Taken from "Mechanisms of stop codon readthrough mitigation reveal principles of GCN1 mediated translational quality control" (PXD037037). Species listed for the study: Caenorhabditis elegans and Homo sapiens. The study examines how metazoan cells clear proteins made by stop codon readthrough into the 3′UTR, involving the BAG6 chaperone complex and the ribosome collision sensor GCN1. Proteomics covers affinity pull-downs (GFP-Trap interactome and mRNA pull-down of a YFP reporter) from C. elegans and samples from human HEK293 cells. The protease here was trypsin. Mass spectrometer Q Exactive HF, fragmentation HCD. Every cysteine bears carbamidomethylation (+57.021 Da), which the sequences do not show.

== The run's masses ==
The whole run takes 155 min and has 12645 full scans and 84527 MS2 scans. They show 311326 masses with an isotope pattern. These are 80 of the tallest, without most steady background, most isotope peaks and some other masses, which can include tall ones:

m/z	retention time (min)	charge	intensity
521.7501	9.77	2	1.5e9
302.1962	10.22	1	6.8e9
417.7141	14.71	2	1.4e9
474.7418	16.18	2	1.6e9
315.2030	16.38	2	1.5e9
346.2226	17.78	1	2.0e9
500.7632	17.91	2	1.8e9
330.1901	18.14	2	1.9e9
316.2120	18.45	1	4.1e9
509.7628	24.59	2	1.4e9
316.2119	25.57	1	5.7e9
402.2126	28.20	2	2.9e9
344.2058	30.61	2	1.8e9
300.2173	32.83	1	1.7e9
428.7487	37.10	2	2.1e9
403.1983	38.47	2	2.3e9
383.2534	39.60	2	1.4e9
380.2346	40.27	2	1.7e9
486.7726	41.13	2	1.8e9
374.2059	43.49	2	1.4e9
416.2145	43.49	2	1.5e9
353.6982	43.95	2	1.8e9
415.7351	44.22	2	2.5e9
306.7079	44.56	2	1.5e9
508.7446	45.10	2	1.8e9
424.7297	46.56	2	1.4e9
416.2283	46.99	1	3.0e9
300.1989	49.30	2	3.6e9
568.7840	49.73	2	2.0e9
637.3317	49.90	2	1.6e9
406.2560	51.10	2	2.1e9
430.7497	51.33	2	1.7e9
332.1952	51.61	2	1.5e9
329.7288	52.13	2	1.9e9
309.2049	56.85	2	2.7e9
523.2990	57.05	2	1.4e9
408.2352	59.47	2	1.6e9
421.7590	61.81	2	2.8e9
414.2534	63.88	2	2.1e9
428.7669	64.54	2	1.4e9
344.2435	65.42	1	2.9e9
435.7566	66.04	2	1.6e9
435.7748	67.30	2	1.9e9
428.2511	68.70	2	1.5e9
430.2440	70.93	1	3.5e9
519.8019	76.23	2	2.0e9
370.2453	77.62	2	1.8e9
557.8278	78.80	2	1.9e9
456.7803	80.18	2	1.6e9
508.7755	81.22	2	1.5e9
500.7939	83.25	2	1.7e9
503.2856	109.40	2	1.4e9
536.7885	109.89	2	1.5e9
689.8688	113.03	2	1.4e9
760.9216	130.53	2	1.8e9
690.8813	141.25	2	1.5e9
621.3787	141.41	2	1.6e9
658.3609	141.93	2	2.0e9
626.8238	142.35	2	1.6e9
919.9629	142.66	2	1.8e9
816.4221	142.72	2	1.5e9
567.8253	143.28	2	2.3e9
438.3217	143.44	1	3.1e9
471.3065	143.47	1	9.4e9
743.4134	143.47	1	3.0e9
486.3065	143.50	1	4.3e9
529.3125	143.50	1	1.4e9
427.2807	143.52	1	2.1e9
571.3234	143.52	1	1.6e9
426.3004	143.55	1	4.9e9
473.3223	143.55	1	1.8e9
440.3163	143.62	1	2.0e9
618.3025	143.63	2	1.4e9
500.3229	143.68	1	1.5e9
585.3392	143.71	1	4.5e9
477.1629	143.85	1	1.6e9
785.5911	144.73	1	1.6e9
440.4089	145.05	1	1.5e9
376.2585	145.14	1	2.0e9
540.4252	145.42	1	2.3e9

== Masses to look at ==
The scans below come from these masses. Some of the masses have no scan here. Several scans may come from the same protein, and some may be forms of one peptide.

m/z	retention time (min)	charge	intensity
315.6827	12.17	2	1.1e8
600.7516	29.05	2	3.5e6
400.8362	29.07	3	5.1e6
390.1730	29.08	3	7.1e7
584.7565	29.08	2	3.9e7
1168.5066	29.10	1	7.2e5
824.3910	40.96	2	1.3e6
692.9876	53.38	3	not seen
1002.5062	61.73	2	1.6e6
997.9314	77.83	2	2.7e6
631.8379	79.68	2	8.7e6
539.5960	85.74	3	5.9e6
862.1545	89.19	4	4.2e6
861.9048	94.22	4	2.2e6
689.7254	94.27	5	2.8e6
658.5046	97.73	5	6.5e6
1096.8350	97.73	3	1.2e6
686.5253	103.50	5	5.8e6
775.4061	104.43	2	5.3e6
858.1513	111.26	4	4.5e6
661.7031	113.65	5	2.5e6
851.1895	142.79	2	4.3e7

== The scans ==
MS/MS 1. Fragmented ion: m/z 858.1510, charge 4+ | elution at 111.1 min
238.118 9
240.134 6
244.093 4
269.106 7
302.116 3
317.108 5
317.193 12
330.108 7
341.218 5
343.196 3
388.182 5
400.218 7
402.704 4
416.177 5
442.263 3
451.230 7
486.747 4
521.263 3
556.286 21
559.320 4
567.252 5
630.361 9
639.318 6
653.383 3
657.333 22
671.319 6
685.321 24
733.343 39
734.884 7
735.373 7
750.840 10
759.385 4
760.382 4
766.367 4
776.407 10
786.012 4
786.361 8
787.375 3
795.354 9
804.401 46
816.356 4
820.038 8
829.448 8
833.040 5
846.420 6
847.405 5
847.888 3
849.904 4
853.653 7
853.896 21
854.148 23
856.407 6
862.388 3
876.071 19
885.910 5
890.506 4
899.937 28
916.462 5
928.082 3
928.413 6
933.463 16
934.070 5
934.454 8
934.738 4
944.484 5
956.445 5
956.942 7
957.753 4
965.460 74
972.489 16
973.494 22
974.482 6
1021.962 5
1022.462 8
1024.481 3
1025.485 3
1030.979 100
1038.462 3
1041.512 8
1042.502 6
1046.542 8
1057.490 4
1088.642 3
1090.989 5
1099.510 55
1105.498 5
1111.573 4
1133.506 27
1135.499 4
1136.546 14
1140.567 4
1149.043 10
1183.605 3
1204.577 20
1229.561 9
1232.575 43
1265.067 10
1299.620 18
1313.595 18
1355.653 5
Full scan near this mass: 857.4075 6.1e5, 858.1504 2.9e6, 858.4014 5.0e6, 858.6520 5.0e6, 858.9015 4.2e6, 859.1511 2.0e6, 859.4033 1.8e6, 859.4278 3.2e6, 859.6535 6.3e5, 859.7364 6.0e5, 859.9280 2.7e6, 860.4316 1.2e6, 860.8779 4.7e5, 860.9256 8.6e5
Ion assignments: none made
Hits: no confident match

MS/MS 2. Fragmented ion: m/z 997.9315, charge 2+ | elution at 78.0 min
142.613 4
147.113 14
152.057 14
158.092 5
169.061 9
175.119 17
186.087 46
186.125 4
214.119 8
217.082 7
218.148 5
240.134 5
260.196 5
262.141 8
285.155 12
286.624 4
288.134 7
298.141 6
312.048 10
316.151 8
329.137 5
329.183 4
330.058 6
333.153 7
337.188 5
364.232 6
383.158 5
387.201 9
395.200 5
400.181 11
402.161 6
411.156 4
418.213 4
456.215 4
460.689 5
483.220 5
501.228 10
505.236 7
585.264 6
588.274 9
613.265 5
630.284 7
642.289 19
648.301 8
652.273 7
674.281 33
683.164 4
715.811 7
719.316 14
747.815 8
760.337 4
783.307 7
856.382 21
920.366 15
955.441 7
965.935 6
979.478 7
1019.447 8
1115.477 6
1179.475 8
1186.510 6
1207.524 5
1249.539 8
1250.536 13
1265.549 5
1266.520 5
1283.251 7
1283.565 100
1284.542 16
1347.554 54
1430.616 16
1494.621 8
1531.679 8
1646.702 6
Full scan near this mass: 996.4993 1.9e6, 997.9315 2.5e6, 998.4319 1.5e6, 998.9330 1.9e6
Ion assignments:
- y1, 175.119
- y4, 505.236
- y5, 652.273
- y6, 783.307
- y7, 920.366
- y8, 1019.447
- y9, 1179.475
- y11, 1347.554
- y11^2, 674.281
- y12, 1494.621
- y12^2, 747.815
- b2, 186.087
- b3, 285.155
- b4, 400.181
- b5, 501.228
- b6, 648.301
- y5-CH4SO, 588.274
- y6-CH4SO, 719.316
- y8-CH4SO, 955.441
- y10-CH4SO, 1186.510
- y11-CH4SO, 1283.565
- y13-CH4SO, 1531.679
- y14-CH4SO, 1646.702
- b2-NH3, 169.061
- b4-NH3, 383.158
- b5-H2O, 483.220
- b6-H2O, 630.284
- a2, 158.092
- internal VDT-H2O, 298.141
- internal VDT, 316.151
Hits:
1. ANVDTFPACVHMM(ox)SNER: fairly confident, 90%
2. ANVDTFPACVHM(ox)MSNER: doubtful, 10%
These differ only in where the modification sits.
From: Large ribosomal subunit protein uL16 (rpl-10L, Q09533)

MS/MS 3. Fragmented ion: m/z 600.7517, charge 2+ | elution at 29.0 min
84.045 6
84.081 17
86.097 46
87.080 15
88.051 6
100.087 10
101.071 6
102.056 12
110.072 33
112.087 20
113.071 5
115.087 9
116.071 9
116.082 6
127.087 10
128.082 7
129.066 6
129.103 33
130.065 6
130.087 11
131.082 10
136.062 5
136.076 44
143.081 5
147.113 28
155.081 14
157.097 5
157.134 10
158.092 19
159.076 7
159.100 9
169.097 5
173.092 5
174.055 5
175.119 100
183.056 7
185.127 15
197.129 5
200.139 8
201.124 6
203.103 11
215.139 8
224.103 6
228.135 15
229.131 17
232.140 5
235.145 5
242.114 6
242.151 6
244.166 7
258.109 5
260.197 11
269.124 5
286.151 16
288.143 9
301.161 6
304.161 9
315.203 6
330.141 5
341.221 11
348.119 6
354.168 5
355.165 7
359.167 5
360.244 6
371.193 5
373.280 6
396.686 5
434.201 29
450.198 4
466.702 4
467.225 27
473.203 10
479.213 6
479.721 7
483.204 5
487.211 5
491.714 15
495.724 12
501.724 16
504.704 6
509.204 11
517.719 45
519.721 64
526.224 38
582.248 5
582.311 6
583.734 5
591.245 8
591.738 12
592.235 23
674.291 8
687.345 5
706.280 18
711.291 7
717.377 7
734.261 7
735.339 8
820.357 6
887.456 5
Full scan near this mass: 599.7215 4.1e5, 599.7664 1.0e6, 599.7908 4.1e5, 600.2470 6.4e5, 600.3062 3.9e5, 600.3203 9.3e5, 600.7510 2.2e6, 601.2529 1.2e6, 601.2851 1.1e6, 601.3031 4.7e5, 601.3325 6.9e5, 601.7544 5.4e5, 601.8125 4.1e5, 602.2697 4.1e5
Ion assignments:
- y1, 175.119
- y2, 304.161
- y3, 467.225
- y4, 582.248
- y5, 711.291
- y6^2, 434.201
- y7^2, 491.714
- y1-NH3, 158.092
- y2-H2O, 286.151
- y3-NH3, 450.198
- y7-NH3^2, 483.204
- prec-H2O^2, 591.738
- prec-NH3^2, 592.235
- immonium E-H2O, 84.045
- immonium E, 102.056
- immonium R-NH3, 112.087
- immonium Y, 136.076
Hits:
1. W(diox)DREDYER: fairly confident, 90%
From: Large ribosomal subunit protein uL16 (rpl-10L, Q09533)

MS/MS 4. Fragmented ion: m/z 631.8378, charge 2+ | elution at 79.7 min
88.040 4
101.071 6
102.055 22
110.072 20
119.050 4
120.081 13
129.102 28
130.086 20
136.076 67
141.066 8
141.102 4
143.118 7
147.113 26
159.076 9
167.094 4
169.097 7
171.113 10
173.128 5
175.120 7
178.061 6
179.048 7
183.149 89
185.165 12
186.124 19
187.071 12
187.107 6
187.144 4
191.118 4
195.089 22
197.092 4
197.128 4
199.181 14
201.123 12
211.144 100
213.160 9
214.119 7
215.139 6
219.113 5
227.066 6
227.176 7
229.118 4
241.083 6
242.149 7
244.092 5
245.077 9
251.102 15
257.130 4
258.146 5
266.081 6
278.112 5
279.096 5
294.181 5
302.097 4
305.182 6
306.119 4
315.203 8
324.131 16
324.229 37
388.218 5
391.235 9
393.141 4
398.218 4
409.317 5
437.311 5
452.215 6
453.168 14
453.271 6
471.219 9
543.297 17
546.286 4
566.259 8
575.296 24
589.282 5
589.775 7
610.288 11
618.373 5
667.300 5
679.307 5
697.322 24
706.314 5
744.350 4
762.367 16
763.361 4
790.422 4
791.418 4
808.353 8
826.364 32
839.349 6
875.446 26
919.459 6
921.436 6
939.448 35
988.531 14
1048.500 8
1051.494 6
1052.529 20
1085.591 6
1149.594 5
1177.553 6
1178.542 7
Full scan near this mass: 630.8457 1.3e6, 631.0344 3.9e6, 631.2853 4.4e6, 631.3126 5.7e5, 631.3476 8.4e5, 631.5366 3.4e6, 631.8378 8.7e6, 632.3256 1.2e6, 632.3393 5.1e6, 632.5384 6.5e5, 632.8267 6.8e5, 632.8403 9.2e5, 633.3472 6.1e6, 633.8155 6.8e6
Ion assignments:
- y1, 147.113
- y3, 305.182
- y4, 452.215
- y6, 610.288
- y7, 697.322
- y8, 826.364
- y9, 939.448
- y10, 1052.529
- y11, 1149.594
- y11^2, 575.296
- b2, 211.144
- b3, 324.229
- b4, 437.311
- y1-H2O, 129.102
- y1-NH3, 130.086
- y4-CH4SO, 388.218
- y6-CH4SO, 546.286
- y7-H2O, 679.307
- y8-CH4SO, 762.367
- y8-H2O, 808.353
- y9-CH4SO, 875.446
- y9-H2O, 921.436
- y10-CH4SO, 988.531
- y11-CH4SO, 1085.591
- y11-CH4SO^2, 543.297
- a2, 183.149
- a4, 409.317
- internal PLLE, 453.271
- immonium E, 102.055
Hits:
1. LPLLESGTM(ox)GTK: confident, 99%
From: E1 ubiquitin-activating enzyme (uba-1, Q27481)
Likely also present: GHEELTGEDYNVEEEGDRAPFK (4+), giving b2 195.089, y2 294.181, b3 324.131, y3 391.235, b5 566.259, y5 618.373, y7 790.422, y8 919.459, y10 1177.553

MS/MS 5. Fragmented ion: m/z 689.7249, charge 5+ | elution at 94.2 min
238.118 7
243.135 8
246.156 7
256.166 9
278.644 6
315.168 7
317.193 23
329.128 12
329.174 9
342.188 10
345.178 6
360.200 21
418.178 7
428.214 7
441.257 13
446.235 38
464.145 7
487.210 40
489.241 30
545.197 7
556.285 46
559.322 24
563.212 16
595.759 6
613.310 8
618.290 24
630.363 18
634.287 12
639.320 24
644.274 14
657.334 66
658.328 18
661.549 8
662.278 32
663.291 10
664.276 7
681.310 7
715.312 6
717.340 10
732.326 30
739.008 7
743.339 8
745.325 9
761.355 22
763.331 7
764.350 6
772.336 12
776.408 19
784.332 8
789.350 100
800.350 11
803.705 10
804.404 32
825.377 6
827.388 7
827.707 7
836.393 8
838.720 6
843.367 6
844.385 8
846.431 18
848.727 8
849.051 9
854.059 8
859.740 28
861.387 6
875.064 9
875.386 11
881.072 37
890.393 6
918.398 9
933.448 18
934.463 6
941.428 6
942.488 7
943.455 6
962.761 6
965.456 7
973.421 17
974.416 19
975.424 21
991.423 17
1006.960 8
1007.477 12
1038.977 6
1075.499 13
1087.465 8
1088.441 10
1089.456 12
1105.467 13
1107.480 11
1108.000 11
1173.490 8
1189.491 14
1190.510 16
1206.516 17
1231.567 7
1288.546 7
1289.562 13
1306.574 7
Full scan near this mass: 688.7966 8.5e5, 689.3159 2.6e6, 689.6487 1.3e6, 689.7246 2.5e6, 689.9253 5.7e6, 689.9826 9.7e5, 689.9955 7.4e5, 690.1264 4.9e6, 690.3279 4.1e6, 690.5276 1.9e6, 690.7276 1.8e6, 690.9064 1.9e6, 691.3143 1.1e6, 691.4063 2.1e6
Ion assignments:
- y2, 246.156
- y3, 317.193
- y4, 446.235
- y5, 559.322
- y6, 630.363
- y8, 846.431
- y9, 933.448
- y17^2, 965.456
- y18^2, 1038.977
- y22^3, 848.727
- y23^3, 881.072
- b3, 342.188
- b4, 441.257
- b5, 556.285
- b5^2, 278.644
- b6, 657.334
- b6^2, 329.174
- b7, 804.404
- b11, 1231.567
- b20^3, 800.350
- b25^3, 962.761
- b6-H2O, 639.320
- a7, 776.408
- internal PAC, 329.128
Hits:
1. RANVDTFPACVHM(ox)MSNEREHLSSEALEAAR: fairly confident, 85%
2. RANVDTFPACVHMM(ox)SNEREHLSSEALEAAR: doubtful, 15%
These differ only in where the modification sits.
From: Large ribosomal subunit protein uL16 (rpl-10L, Q09533)

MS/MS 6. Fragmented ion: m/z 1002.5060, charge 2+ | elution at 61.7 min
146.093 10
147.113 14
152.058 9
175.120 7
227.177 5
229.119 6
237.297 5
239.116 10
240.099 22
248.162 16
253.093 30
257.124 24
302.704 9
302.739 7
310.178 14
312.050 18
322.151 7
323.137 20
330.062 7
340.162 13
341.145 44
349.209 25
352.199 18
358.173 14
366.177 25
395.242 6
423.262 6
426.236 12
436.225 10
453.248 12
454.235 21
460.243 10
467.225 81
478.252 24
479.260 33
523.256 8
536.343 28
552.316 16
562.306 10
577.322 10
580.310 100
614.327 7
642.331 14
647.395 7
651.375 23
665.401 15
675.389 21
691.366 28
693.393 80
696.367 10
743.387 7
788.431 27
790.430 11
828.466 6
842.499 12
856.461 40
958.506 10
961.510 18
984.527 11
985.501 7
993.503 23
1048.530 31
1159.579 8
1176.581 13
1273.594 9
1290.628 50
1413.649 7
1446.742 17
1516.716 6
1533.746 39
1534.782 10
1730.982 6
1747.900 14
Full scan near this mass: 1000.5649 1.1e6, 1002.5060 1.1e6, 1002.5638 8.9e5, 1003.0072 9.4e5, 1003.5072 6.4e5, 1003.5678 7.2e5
Ion assignments:
- y1, 147.113
- y2, 248.162
- y3, 349.209
- y4, 478.252
- y5, 577.322
- y6, 691.366
- y7, 790.430
- y9, 961.510
- y10, 1048.530
- y11, 1176.581
- y12, 1290.628
- y14, 1446.742
- y15, 1533.746
- y17, 1747.900
- b2, 257.124
- b3, 358.173
- y4-H2O, 460.243
- y11-NH3, 1159.579
- y12-NH3, 1273.594
- y15-NH3, 1516.716
- b2-H2O, 239.116
- b2-NH3, 240.099
- b3-H2O, 340.162
- b3-NH3, 341.145
- b4-H2O, 453.248
- b4-NH3, 454.235
- b7-H2O, 696.367
- prec-H2O^2, 993.503
Hits:
1. QQTLSGVNQSGNVNVETTK: confident, 99%
From: E1 ubiquitin-activating enzyme (uba-1, Q27481)

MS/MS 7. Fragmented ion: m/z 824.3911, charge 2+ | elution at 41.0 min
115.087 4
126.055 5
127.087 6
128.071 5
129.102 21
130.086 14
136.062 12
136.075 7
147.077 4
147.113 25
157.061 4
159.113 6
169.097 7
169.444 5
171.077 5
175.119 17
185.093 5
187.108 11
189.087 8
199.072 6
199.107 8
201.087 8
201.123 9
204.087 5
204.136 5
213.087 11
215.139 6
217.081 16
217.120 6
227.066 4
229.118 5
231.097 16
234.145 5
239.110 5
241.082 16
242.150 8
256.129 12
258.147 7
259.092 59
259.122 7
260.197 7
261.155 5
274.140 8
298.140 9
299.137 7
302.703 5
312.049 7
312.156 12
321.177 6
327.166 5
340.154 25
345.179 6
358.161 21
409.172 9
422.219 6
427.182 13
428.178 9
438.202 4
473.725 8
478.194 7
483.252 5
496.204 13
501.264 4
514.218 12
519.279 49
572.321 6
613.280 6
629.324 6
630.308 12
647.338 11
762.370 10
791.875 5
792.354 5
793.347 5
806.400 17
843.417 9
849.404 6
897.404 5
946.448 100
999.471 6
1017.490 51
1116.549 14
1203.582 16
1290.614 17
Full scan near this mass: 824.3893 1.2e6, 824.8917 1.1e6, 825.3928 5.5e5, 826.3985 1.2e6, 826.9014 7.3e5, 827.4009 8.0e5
Ion assignments:
- y1, 147.113
- y2, 234.145
- y3, 321.177
- y4, 422.219
- y5, 519.279
- y6, 647.338
- y7, 762.370
- y8, 849.404
- y9, 946.448
- y9^2, 473.725
- y10, 1017.490
- y11, 1116.549
- y12, 1203.582
- y13, 1290.614
- b2, 259.092
- b3, 358.161
- y1-H2O, 129.102
- y1-NH3, 130.086
- y2-NH3, 217.120
- y5-H2O, 501.264
- y6-H2O, 629.324
- y6-NH3, 630.308
- y10-H2O, 999.471
- b2-H2O, 241.082
- b3-H2O, 340.154
- b4-H2O, 427.182
- b5-H2O, 514.218
- b6-H2O, 613.280
- a2, 231.097
- internal VS-CO, 159.113
- internal AP, 169.097
- internal TS-H2O, 171.077
- internal PS, 185.093
- internal VS, 187.108
- internal TS, 189.087
- internal PT, 199.107
- internal EV-CO, 201.123
- internal EV, 229.118
- internal APS, 256.129
- internal VSS, 274.140
- internal QPT, 327.166
- internal SSVA, 345.179
- internal PSDQ, 428.178
Hits:
1. EEVSSVAPSDQPTSSK: confident, 99%
From: HECT-type E3 ubiquitin transferase (eel-1, U4PBY0)

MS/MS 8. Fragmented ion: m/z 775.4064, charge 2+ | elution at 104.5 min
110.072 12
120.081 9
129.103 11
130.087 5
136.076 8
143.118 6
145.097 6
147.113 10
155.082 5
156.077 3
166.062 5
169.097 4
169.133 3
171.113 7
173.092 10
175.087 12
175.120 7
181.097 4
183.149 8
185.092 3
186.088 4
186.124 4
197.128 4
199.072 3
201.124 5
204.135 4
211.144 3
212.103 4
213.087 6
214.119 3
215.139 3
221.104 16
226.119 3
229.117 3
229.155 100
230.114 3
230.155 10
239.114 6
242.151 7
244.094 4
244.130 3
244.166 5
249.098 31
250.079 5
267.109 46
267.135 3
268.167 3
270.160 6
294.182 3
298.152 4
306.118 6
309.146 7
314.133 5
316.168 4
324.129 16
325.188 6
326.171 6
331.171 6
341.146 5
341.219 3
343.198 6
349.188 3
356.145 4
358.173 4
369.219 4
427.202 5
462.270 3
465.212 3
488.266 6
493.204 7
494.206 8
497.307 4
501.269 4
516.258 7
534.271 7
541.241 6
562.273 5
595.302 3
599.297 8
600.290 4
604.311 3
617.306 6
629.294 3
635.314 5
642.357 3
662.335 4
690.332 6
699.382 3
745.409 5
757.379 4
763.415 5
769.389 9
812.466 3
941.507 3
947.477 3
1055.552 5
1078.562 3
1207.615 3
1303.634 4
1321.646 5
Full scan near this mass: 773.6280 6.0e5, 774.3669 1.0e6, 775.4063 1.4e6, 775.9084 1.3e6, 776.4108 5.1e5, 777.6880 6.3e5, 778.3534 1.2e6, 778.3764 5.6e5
Ion assignments:
- y2, 229.155
- y3, 343.198
- y11^2, 642.357
- b2, 267.109
- b3, 324.129
- b5, 534.271
- b6, 635.314
- b7, 763.415
- b9, 1078.562
- b10, 1207.615
- b10^2, 604.311
- b11, 1321.646
- y2-H2O, 211.144
- y3-H2O, 325.188
- y3-NH3, 326.171
- y6-H2O, 769.389
- b2-H2O, 249.098
- b3-H2O, 306.118
- b5-H2O, 516.258
- b6-H2O, 617.306
- b7-H2O, 745.409
- b8-H2O, 947.477
- b10-H2O^2, 595.302
- b11-H2O, 1303.634
- a2, 239.114
- internal GP, 155.082
- internal LT-H2O, 197.128
- internal NP, 212.103
- internal LT, 215.139
- internal EN, 244.094
- internal GPL, 268.167
- internal W(ox)I, 316.168
- internal ENP, 341.146
- immonium H, 110.072
Hits:
1. EHGPLTKW(ox)IENPI: leaning, 75%
From: Large ribosomal subunit protein uL16 (rpl-10L, Q09533), if the peptide is right

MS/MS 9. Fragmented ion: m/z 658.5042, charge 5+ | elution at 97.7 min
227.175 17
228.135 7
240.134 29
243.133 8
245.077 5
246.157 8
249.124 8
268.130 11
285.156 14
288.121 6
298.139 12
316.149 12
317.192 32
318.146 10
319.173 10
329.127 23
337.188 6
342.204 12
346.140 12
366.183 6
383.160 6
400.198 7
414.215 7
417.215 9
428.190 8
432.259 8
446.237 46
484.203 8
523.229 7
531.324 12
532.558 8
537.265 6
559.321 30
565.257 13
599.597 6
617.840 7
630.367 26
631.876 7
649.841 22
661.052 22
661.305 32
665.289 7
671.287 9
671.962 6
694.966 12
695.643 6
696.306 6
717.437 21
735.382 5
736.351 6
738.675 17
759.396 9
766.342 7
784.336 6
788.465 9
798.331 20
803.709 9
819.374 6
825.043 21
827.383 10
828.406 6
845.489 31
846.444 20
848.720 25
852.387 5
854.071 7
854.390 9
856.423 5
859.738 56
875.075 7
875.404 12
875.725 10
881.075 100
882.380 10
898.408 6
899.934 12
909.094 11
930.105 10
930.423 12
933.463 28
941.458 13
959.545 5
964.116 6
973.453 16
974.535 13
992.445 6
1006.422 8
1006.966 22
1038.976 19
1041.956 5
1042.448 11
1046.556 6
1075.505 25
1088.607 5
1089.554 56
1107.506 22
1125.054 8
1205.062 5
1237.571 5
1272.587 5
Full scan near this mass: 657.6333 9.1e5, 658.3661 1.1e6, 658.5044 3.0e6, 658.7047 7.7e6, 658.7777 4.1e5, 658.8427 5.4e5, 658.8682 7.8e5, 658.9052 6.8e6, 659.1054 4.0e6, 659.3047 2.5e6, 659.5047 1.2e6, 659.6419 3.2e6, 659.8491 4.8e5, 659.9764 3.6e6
Against scan 5, this peptide measures about 156.10 Da lighter. The peaks in common include scan 5's y4, y5, y6, y8, y9, y18^2, y22^3 and y23^3. Moved by the same mass: that scan's b4 to 285.156 (b3 here).
Ion assignments:
- y2, 246.157
- y3, 317.192
- y4, 446.237
- y5, 559.321
- y6, 630.367
- y7, 759.396
- y8, 846.444
- y9, 933.463
- y10, 1046.556
- y15^2, 856.423
- y16^2, 899.934
- y17^2, 973.453
- y18^2, 1038.976
- y19^2, 1107.506
- y19^3, 738.675
- y21^3, 825.043
- y22^2, 1272.587
- y22^3, 848.720
- y23^3, 881.075
- y24^3, 930.105
- b3, 285.156
- b10, 1075.505
- y8-H2O, 828.406
- y17-CH4SO^2, 941.458
- b3-NH3, 268.130
- b4-NH3, 383.160
- b5-NH3, 484.203
- internal SEA, 288.121
- internal VDT-H2O, 298.139
- internal VDT, 316.149
- internal PAC, 329.127
- internal NER, 400.198
- internal TFPA, 417.215
- internal PACVH, 565.257
Hits:
1. ANVDTFPACVHMM(ox)SNEREHLSSEALEAAR: fairly confident, 90%
2. ANVDTFPACVHM(ox)MSNEREHLSSEALEAAR: doubtful, 10%
These differ only in where the modification sits.
From: Large ribosomal subunit protein uL16 (rpl-10L, Q09533)

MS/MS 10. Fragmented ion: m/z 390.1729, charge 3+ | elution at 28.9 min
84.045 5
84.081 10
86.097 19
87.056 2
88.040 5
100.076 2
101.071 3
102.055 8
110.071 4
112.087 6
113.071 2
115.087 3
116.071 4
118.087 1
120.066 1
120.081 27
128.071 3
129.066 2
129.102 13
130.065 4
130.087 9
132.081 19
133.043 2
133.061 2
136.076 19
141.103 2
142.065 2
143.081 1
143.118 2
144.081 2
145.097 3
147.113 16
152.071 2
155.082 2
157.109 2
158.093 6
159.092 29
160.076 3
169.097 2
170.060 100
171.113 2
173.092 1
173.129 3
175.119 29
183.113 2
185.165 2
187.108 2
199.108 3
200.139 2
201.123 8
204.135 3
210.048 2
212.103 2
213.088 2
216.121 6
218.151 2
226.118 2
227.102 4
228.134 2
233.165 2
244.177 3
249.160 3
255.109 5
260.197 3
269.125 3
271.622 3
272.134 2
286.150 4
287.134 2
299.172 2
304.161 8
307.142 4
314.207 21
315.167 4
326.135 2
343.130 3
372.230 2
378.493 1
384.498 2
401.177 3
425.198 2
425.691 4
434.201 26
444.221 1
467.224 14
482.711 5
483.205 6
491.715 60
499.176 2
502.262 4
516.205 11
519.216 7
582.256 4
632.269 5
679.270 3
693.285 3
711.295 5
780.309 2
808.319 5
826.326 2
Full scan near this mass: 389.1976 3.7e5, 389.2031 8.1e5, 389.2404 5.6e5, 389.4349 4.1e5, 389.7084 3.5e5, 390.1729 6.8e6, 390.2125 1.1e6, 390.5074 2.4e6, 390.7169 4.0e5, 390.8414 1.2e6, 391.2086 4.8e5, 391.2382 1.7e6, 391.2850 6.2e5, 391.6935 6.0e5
Against scan 3, the neutral mass is about 31.99 Da lighter. The peaks in common include that scan's y1, y2, y3, y4, y5, y6^2 and y7^2.
Ion assignments:
- y1, 175.119
- y2, 304.161
- y3, 467.224
- y4, 582.256
- y5, 711.295
- y6^2, 434.201
- y7^2, 491.715
- y1-H2O, 157.109
- y1-NH3, 158.093
- y2-H2O, 286.150
- y2-NH3, 287.134
- y5-H2O, 693.285
- y6-H2O^2, 425.198
- y6-NH3^2, 425.691
- y7-H2O^2, 482.711
- y7-NH3^2, 483.205
- b5-NH3^2, 343.130
- prec-NH3^3, 384.498
- internal DRE, 401.177
- internal DRED, 516.205
- immonium E-H2O, 84.045
- immonium D, 88.040
- immonium E, 102.055
- immonium R-NH3, 112.087
- immonium Y, 136.076
- immonium W, 159.092
Hits:
1. WDREDYER: confident, 99%
From: Large ribosomal subunit protein uL16 (rpl-10L, Q09533)

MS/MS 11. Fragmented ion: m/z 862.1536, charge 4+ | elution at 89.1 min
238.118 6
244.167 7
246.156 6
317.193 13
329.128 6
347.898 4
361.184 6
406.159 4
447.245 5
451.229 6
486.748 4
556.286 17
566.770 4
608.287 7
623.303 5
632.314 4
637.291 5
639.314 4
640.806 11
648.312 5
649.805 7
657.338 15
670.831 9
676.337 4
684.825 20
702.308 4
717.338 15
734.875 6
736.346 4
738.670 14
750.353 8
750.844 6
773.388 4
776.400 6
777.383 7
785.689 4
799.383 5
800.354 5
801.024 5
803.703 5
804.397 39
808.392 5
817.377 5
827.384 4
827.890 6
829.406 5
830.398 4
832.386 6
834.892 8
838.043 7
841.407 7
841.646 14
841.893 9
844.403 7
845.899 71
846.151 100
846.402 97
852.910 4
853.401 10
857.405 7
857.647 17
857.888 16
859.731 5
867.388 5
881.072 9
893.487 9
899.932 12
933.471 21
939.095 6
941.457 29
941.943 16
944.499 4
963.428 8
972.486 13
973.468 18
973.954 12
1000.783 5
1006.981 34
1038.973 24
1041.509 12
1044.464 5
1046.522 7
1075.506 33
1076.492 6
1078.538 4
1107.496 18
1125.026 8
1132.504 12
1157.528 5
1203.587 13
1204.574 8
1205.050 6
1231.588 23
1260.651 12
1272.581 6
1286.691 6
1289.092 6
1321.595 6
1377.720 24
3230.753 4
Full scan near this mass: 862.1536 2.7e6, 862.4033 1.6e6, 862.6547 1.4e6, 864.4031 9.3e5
Ion assignments:
- y2, 246.156
- y3, 317.193
- y9, 933.471
- y13^2, 734.875
- y16^2, 899.932
- y17^2, 973.468
- y18^2, 1038.973
- y19^2, 1107.496
- y19^3, 738.670
- y22^2, 1272.581
- y23^3, 881.072
- b5, 556.286
- b6, 657.338
- b7, 804.397
- b8^2, 451.229
- b9, 972.486
- b9^2, 486.748
- b10, 1132.504
- b10^2, 566.770
- b11, 1231.588
- b12^2, 684.825
- b13^2, 750.353
- b15^2, 867.388
- b20^3, 800.354
- b21^3, 838.043
- b24^3, 939.095
- y8-NH3, 829.406
- y12-NH3^2, 648.312
- y17-CH4SO^2, 941.457
- y18-CH4SO^2, 1006.981
- y19-CH4SO^2, 1075.506
- b6-H2O, 639.314
- a7, 776.400
- a9, 944.499
- a11, 1203.587
- prec-CH4SO^4, 845.899
- prec-H2O^4, 857.405
- prec-NH3^4, 857.647
- internal PAC, 329.128
- prec-CH4SO^4 M+1, 846.151
- prec-CH4SO^4 M+2, 846.402
Hits:
1. RANVDTFPACVHMM(ox)SNEREHLSSEALEAAR selected as M+1: fairly confident, 95%
From: Large ribosomal subunit protein uL16 (rpl-10L, Q09533)

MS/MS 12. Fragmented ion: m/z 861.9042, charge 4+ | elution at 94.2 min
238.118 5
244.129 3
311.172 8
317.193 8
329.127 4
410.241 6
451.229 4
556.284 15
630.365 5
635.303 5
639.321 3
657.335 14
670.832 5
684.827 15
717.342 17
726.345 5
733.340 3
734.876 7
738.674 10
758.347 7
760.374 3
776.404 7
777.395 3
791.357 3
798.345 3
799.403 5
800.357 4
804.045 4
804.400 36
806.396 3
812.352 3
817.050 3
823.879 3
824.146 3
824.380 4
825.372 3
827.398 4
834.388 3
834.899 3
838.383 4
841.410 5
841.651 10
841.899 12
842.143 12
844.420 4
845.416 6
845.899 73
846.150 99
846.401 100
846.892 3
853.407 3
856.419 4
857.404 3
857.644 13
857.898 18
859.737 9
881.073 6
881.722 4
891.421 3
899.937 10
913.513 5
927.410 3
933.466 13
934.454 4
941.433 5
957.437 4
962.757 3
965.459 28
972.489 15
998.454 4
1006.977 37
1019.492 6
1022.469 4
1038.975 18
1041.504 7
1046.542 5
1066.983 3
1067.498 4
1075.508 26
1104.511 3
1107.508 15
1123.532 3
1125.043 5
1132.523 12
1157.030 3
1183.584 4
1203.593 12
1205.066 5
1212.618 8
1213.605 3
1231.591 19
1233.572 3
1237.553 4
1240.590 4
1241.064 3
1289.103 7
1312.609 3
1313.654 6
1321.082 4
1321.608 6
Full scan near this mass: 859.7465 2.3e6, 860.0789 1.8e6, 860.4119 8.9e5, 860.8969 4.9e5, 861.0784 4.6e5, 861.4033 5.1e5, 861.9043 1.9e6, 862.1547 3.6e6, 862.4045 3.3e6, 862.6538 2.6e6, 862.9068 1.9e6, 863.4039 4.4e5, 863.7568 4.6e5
Same neutral mass as scan 5, at another charge and at about the same time. The peaks in common include that scan's b20^3, b25^3, y3, y6, y9, y17^2, y18^2 and y23^3.
Ion assignments:
- y3, 317.193
- y6, 630.365
- y9, 933.466
- y10, 1046.542
- y13^2, 734.876
- y14^2, 799.403
- y15^2, 856.419
- y16^2, 899.937
- y17^2, 965.459
- y18^2, 1038.975
- y19^2, 1107.508
- y19^3, 738.674
- y20^2, 1157.030
- y23^2, 1321.082
- y23^3, 881.073
- b5, 556.284
- b6, 657.335
- b7, 804.400
- b8^2, 451.229
- b9, 972.489
- b10, 1132.523
- b11, 1231.591
- b12^2, 684.827
- b13^2, 758.347
- b14^2, 823.879
- b18^2, 1066.983
- b20^3, 800.357
- b25^3, 962.757
- y16-NH3^2, 891.421
- y18-CH4SO^2, 1006.977
- y19-CH4SO^2, 1075.508
- y20-CH4SO^2, 1125.043
- y23-CH4SO^2, 1289.103
- y23-NH3^2, 1312.609
- b6-H2O, 639.321
- a7, 776.404
- a11, 1203.593
- prec-CH4SO^4, 845.899
- prec-H2O^4, 857.404
- prec-NH3^4, 857.644
- internal PAC, 329.127
- b14^2 M+1, 824.380
- prec-CH4SO^4 M+1, 846.150
- prec-CH4SO^4 M+2, 846.401
- prec-NH3^4 M+1, 857.898
Hits:
1. RANVDTFPACVHM(ox)MSNEREHLSSEALEAAR: confident, 98%
From: Large ribosomal subunit protein uL16 (rpl-10L, Q09533)

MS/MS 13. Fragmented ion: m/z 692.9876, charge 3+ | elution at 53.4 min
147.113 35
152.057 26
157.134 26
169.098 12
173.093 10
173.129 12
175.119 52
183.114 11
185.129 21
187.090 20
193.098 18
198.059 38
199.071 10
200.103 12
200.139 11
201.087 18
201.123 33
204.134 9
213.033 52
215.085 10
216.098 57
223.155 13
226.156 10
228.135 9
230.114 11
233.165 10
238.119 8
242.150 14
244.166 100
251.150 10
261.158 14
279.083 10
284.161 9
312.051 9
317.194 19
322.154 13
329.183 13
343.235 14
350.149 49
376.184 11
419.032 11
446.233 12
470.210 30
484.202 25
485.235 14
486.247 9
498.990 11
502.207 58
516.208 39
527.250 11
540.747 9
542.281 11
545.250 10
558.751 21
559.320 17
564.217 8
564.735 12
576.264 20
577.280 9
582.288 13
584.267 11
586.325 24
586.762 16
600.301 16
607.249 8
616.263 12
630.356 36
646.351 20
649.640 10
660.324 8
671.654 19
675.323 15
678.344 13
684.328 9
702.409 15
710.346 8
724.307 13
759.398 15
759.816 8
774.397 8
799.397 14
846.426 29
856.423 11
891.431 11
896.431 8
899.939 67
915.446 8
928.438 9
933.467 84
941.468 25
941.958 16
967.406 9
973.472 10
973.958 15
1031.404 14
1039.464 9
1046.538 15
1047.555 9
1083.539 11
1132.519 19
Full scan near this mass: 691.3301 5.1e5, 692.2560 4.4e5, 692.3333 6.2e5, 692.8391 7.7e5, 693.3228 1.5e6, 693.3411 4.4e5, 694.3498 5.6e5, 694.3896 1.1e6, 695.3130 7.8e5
Relative to scan 9, this peptide measures about 1211.54 Da lighter. The peaks in common include that scan's y6, y7, y8, y9, y10, y15^2, y16^2 and y17^2.
Ion assignments:
- y1, 175.119
- y3, 317.194
- y4, 446.233
- y5, 559.320
- y6, 630.356
- y7, 759.398
- y8, 846.426
- y9, 933.467
- y10, 1046.538
- y14^2, 799.397
- y15^2, 856.423
- y16^2, 899.939
- y17^2, 973.472
- b2, 279.083
- b8, 1031.404
- b8^2, 516.208
- b10^2, 616.263
- b12^2, 724.307
- b13^2, 759.816
- y9-H2O, 915.446
- y16-NH3^2, 891.431
- b2-CH4SO, 215.085
- b8-CH4SO, 967.406
- b10-H2O^2, 607.249
- prec-CH4SO^3, 671.654
Hits:
1. MM(ox)SNEREHLSSEALEAAR: tentative, 55%
2. M(ox)MSNEREHLSSEALEAAR: tentative, 45%
These differ only in where the modification sits.
From: Large ribosomal subunit protein uL16 (rpl-10L, Q09533)

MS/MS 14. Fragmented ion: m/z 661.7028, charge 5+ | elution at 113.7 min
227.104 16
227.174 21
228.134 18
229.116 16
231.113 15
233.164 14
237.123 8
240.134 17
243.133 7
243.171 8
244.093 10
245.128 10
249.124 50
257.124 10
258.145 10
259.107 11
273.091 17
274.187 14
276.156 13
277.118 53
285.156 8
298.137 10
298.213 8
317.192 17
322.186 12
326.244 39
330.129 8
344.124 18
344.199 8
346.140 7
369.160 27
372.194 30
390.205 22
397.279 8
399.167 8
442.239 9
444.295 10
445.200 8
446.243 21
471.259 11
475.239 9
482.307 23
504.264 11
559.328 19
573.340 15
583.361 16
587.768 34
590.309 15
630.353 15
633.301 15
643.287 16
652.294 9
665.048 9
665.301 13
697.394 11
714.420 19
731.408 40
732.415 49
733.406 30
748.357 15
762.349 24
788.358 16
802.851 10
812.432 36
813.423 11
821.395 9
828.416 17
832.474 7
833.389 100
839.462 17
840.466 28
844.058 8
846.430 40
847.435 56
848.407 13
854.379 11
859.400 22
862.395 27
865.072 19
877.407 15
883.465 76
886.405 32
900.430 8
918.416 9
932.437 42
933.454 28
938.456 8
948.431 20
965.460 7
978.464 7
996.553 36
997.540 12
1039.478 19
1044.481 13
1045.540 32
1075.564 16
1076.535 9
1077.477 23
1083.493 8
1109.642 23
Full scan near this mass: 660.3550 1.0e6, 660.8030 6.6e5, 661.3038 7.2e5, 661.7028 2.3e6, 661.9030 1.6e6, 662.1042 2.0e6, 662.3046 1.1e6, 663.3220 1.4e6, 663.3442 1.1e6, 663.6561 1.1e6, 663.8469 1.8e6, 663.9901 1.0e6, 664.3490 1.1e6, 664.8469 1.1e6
Against scan 9, this peptide measures about 15.99 Da heavier. Shared peaks include that scan's b3, y3, y4, y5, y6, y8 and y9. Shifted by that mass, divided by the ion's charge: scan 9's y23^3 to 886.405.
Ion assignments:
- y3, 317.192
- y4, 446.243
- y5, 559.328
- y6, 630.353
- y8, 846.430
- y9, 933.454
- y23^3, 886.405
- b3, 285.156
- y8-H2O, 828.416
Hits:
1. ANVDTFPACVHM(ox)M(ox)SNEREHLSSEALEAAR: fairly confident, 90%
From: Large ribosomal subunit protein uL16 (rpl-10L, Q09533)

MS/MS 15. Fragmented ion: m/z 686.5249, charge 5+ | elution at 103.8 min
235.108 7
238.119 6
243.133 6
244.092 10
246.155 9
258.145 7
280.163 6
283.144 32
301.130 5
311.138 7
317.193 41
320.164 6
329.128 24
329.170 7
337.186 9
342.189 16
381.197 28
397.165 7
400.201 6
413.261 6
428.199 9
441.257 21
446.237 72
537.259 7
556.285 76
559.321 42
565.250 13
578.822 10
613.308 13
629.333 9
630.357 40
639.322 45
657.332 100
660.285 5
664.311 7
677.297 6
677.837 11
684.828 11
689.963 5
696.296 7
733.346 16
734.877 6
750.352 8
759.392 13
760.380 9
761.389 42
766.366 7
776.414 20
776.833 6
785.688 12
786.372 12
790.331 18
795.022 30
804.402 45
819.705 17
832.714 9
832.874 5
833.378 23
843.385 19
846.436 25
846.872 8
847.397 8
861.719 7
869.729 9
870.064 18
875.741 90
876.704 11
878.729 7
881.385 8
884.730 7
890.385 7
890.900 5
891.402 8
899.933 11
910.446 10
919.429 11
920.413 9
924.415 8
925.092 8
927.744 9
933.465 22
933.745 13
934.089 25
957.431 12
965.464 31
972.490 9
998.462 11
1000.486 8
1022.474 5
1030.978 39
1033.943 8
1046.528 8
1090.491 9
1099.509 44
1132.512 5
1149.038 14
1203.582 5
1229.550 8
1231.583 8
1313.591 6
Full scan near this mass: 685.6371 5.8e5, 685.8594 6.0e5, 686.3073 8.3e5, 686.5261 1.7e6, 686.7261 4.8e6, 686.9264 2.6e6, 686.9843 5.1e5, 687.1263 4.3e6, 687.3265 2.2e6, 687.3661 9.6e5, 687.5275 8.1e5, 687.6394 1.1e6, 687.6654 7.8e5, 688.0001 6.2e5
Relative to scan 12, this peptide measures about 16.00 Da lighter. Recurring here: that scan's b11, b12^2, y3, y6, y9, y13^2, y16^2 and y17^2. Moved by the same mass, divided by the ion's charge: that scan's b13^2 to 750.352, b20^3 to 795.022, b25^3 to 957.431, y18^2 to 1030.978, y19^2 to 1099.509.
Ion assignments:
- y2, 246.155
- y3, 317.193
- y4, 446.237
- y5, 559.321
- y5^2, 280.163
- y6, 630.357
- y7, 759.392
- y8, 846.436
- y9, 933.465
- y13^2, 734.877
- y16^2, 899.933
- y17^2, 965.464
- y18^2, 1030.978
- y19^2, 1099.509
- y19^3, 733.346
- y20^2, 1149.038
- y20^3, 766.366
- y21^3, 819.705
- y22^3, 843.385
- y23^3, 875.741
- b3, 342.189
- b4, 441.257
- b5, 556.285
- b6, 657.332
- b6^2, 329.170
- b7, 804.402
- b9, 972.490
- b10, 1132.512
- b11, 1231.583
- b12^2, 684.828
- b13^2, 750.352
- b20^3, 795.022
- b21^3, 832.714
- b22^3, 861.719
- b24^3, 933.745
- b25^3, 957.431
- y18-NH3^2, 1022.474
- y19-H2O^2, 1090.491
- b6-H2O, 639.322
- b6-H2O^2, 320.164
- a4, 413.261
- a6, 629.333
- internal LE, 243.133
- internal NE, 244.092
- internal PAC, 329.128
- internal CVH, 397.165
- internal PACV, 428.199
- internal PACVHM, 696.296
Hits:
1. RANVDTFPACVHMMSNEREHLSSEALEAAR: confident, 99%
From: Large ribosomal subunit protein uL16 (rpl-10L, Q09533)

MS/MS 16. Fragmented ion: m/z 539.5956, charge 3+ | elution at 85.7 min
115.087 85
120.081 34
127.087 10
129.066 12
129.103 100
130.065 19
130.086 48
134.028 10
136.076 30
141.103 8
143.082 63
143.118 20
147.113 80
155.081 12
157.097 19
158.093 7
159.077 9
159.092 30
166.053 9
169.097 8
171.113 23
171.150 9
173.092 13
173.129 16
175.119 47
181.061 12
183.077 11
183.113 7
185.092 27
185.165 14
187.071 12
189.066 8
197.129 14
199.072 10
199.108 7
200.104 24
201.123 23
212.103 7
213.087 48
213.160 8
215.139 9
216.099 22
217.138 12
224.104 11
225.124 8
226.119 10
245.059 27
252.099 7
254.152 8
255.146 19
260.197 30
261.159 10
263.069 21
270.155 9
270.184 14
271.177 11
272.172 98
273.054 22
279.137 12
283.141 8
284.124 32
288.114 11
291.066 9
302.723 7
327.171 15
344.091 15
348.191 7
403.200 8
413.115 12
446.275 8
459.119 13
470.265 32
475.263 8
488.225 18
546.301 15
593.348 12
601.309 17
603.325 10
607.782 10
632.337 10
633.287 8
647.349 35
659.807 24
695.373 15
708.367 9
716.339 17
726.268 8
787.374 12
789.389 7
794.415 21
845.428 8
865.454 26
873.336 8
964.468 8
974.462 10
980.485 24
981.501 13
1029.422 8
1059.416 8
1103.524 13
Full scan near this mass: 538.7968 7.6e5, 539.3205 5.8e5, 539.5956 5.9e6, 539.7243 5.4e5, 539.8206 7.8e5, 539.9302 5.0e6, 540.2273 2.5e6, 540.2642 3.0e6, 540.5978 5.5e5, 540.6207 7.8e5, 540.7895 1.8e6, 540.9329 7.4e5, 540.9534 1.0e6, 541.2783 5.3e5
Ion assignments:
- y1, 147.113
- y2, 260.197
- y3, 446.275
- y4, 593.348
- y5, 708.367
- y6, 845.428
- y7, 974.462
- y8, 1103.524
- y10^2, 659.807
- b2, 143.082
- b3, 200.104
- y1-H2O, 129.103
- y1-NH3, 130.086
- y9-NH3^2, 607.782
- a2, 115.087
- immonium F, 120.081
- immonium W, 159.092
Hits:
1. AAGVSQEEHDFWIK: confident, 99%
From: HECT-type E3 ubiquitin transferase (eel-1, U4PBY0)

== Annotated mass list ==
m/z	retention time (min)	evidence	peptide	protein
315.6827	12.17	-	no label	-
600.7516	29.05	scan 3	W(diox)DREDYER	rpl-10L
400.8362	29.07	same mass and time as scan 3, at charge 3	W(diox)DREDYER	rpl-10L
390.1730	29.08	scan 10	WDREDYER	rpl-10L
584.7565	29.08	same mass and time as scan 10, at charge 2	WDREDYER	rpl-10L
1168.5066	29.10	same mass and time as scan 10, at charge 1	WDREDYER	rpl-10L
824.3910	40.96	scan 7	EEVSSVAPSDQPTSSK	eel-1
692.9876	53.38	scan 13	MM(ox)SNEREHLSSEALEAAR (site uncertain)	rpl-10L
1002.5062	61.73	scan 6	QQTLSGVNQSGNVNVETTK	uba-1
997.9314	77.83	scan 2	ANVDTFPACVHMM(ox)SNER (site uncertain)	rpl-10L
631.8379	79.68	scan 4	LPLLESGTM(ox)GTK	uba-1
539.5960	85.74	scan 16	AAGVSQEEHDFWIK	eel-1
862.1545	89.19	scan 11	RANVDTFPACVHMM(ox)SNEREHLSSEALEAAR selected as M+1	rpl-10L
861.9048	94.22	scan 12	RANVDTFPACVHM(ox)MSNEREHLSSEALEAAR	rpl-10L
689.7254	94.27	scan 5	RANVDTFPACVHM(ox)MSNEREHLSSEALEAAR (site uncertain)	rpl-10L
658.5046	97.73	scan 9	ANVDTFPACVHMM(ox)SNEREHLSSEALEAAR (site uncertain)	rpl-10L
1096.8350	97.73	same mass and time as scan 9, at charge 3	ANVDTFPACVHMM(ox)SNEREHLSSEALEAAR (site uncertain)	rpl-10L
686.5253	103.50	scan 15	RANVDTFPACVHMMSNEREHLSSEALEAAR	rpl-10L
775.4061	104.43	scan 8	EHGPLTKW(ox)IENPI (uncertain)	rpl-10L, if the peptide is right
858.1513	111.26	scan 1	no label	-
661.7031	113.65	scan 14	ANVDTFPACVHM(ox)M(ox)SNEREHLSSEALEAAR	rpl-10L
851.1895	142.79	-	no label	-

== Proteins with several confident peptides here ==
- Scans 2, 3, 5, 9, 10, 11, 12, 13, 14 and 15: 5 peptides of Large ribosomal subunit protein uL16 (rpl-10L, Q09533). These scans cover residues 40-69 and 176-183 of its 214 residues. Scan 8 may belong here too.
- Scans 4 and 6: 2 peptides of E1 ubiquitin-activating enzyme (uba-1, Q27481). These scans cover residues 58-76 and 642-653 of its 1113 residues.
- Scans 7 and 16: 2 peptides of HECT-type E3 ubiquitin transferase (eel-1, U4PBY0). These scans cover residues 1141-1154 and 3505-3520 of its 4185 residues.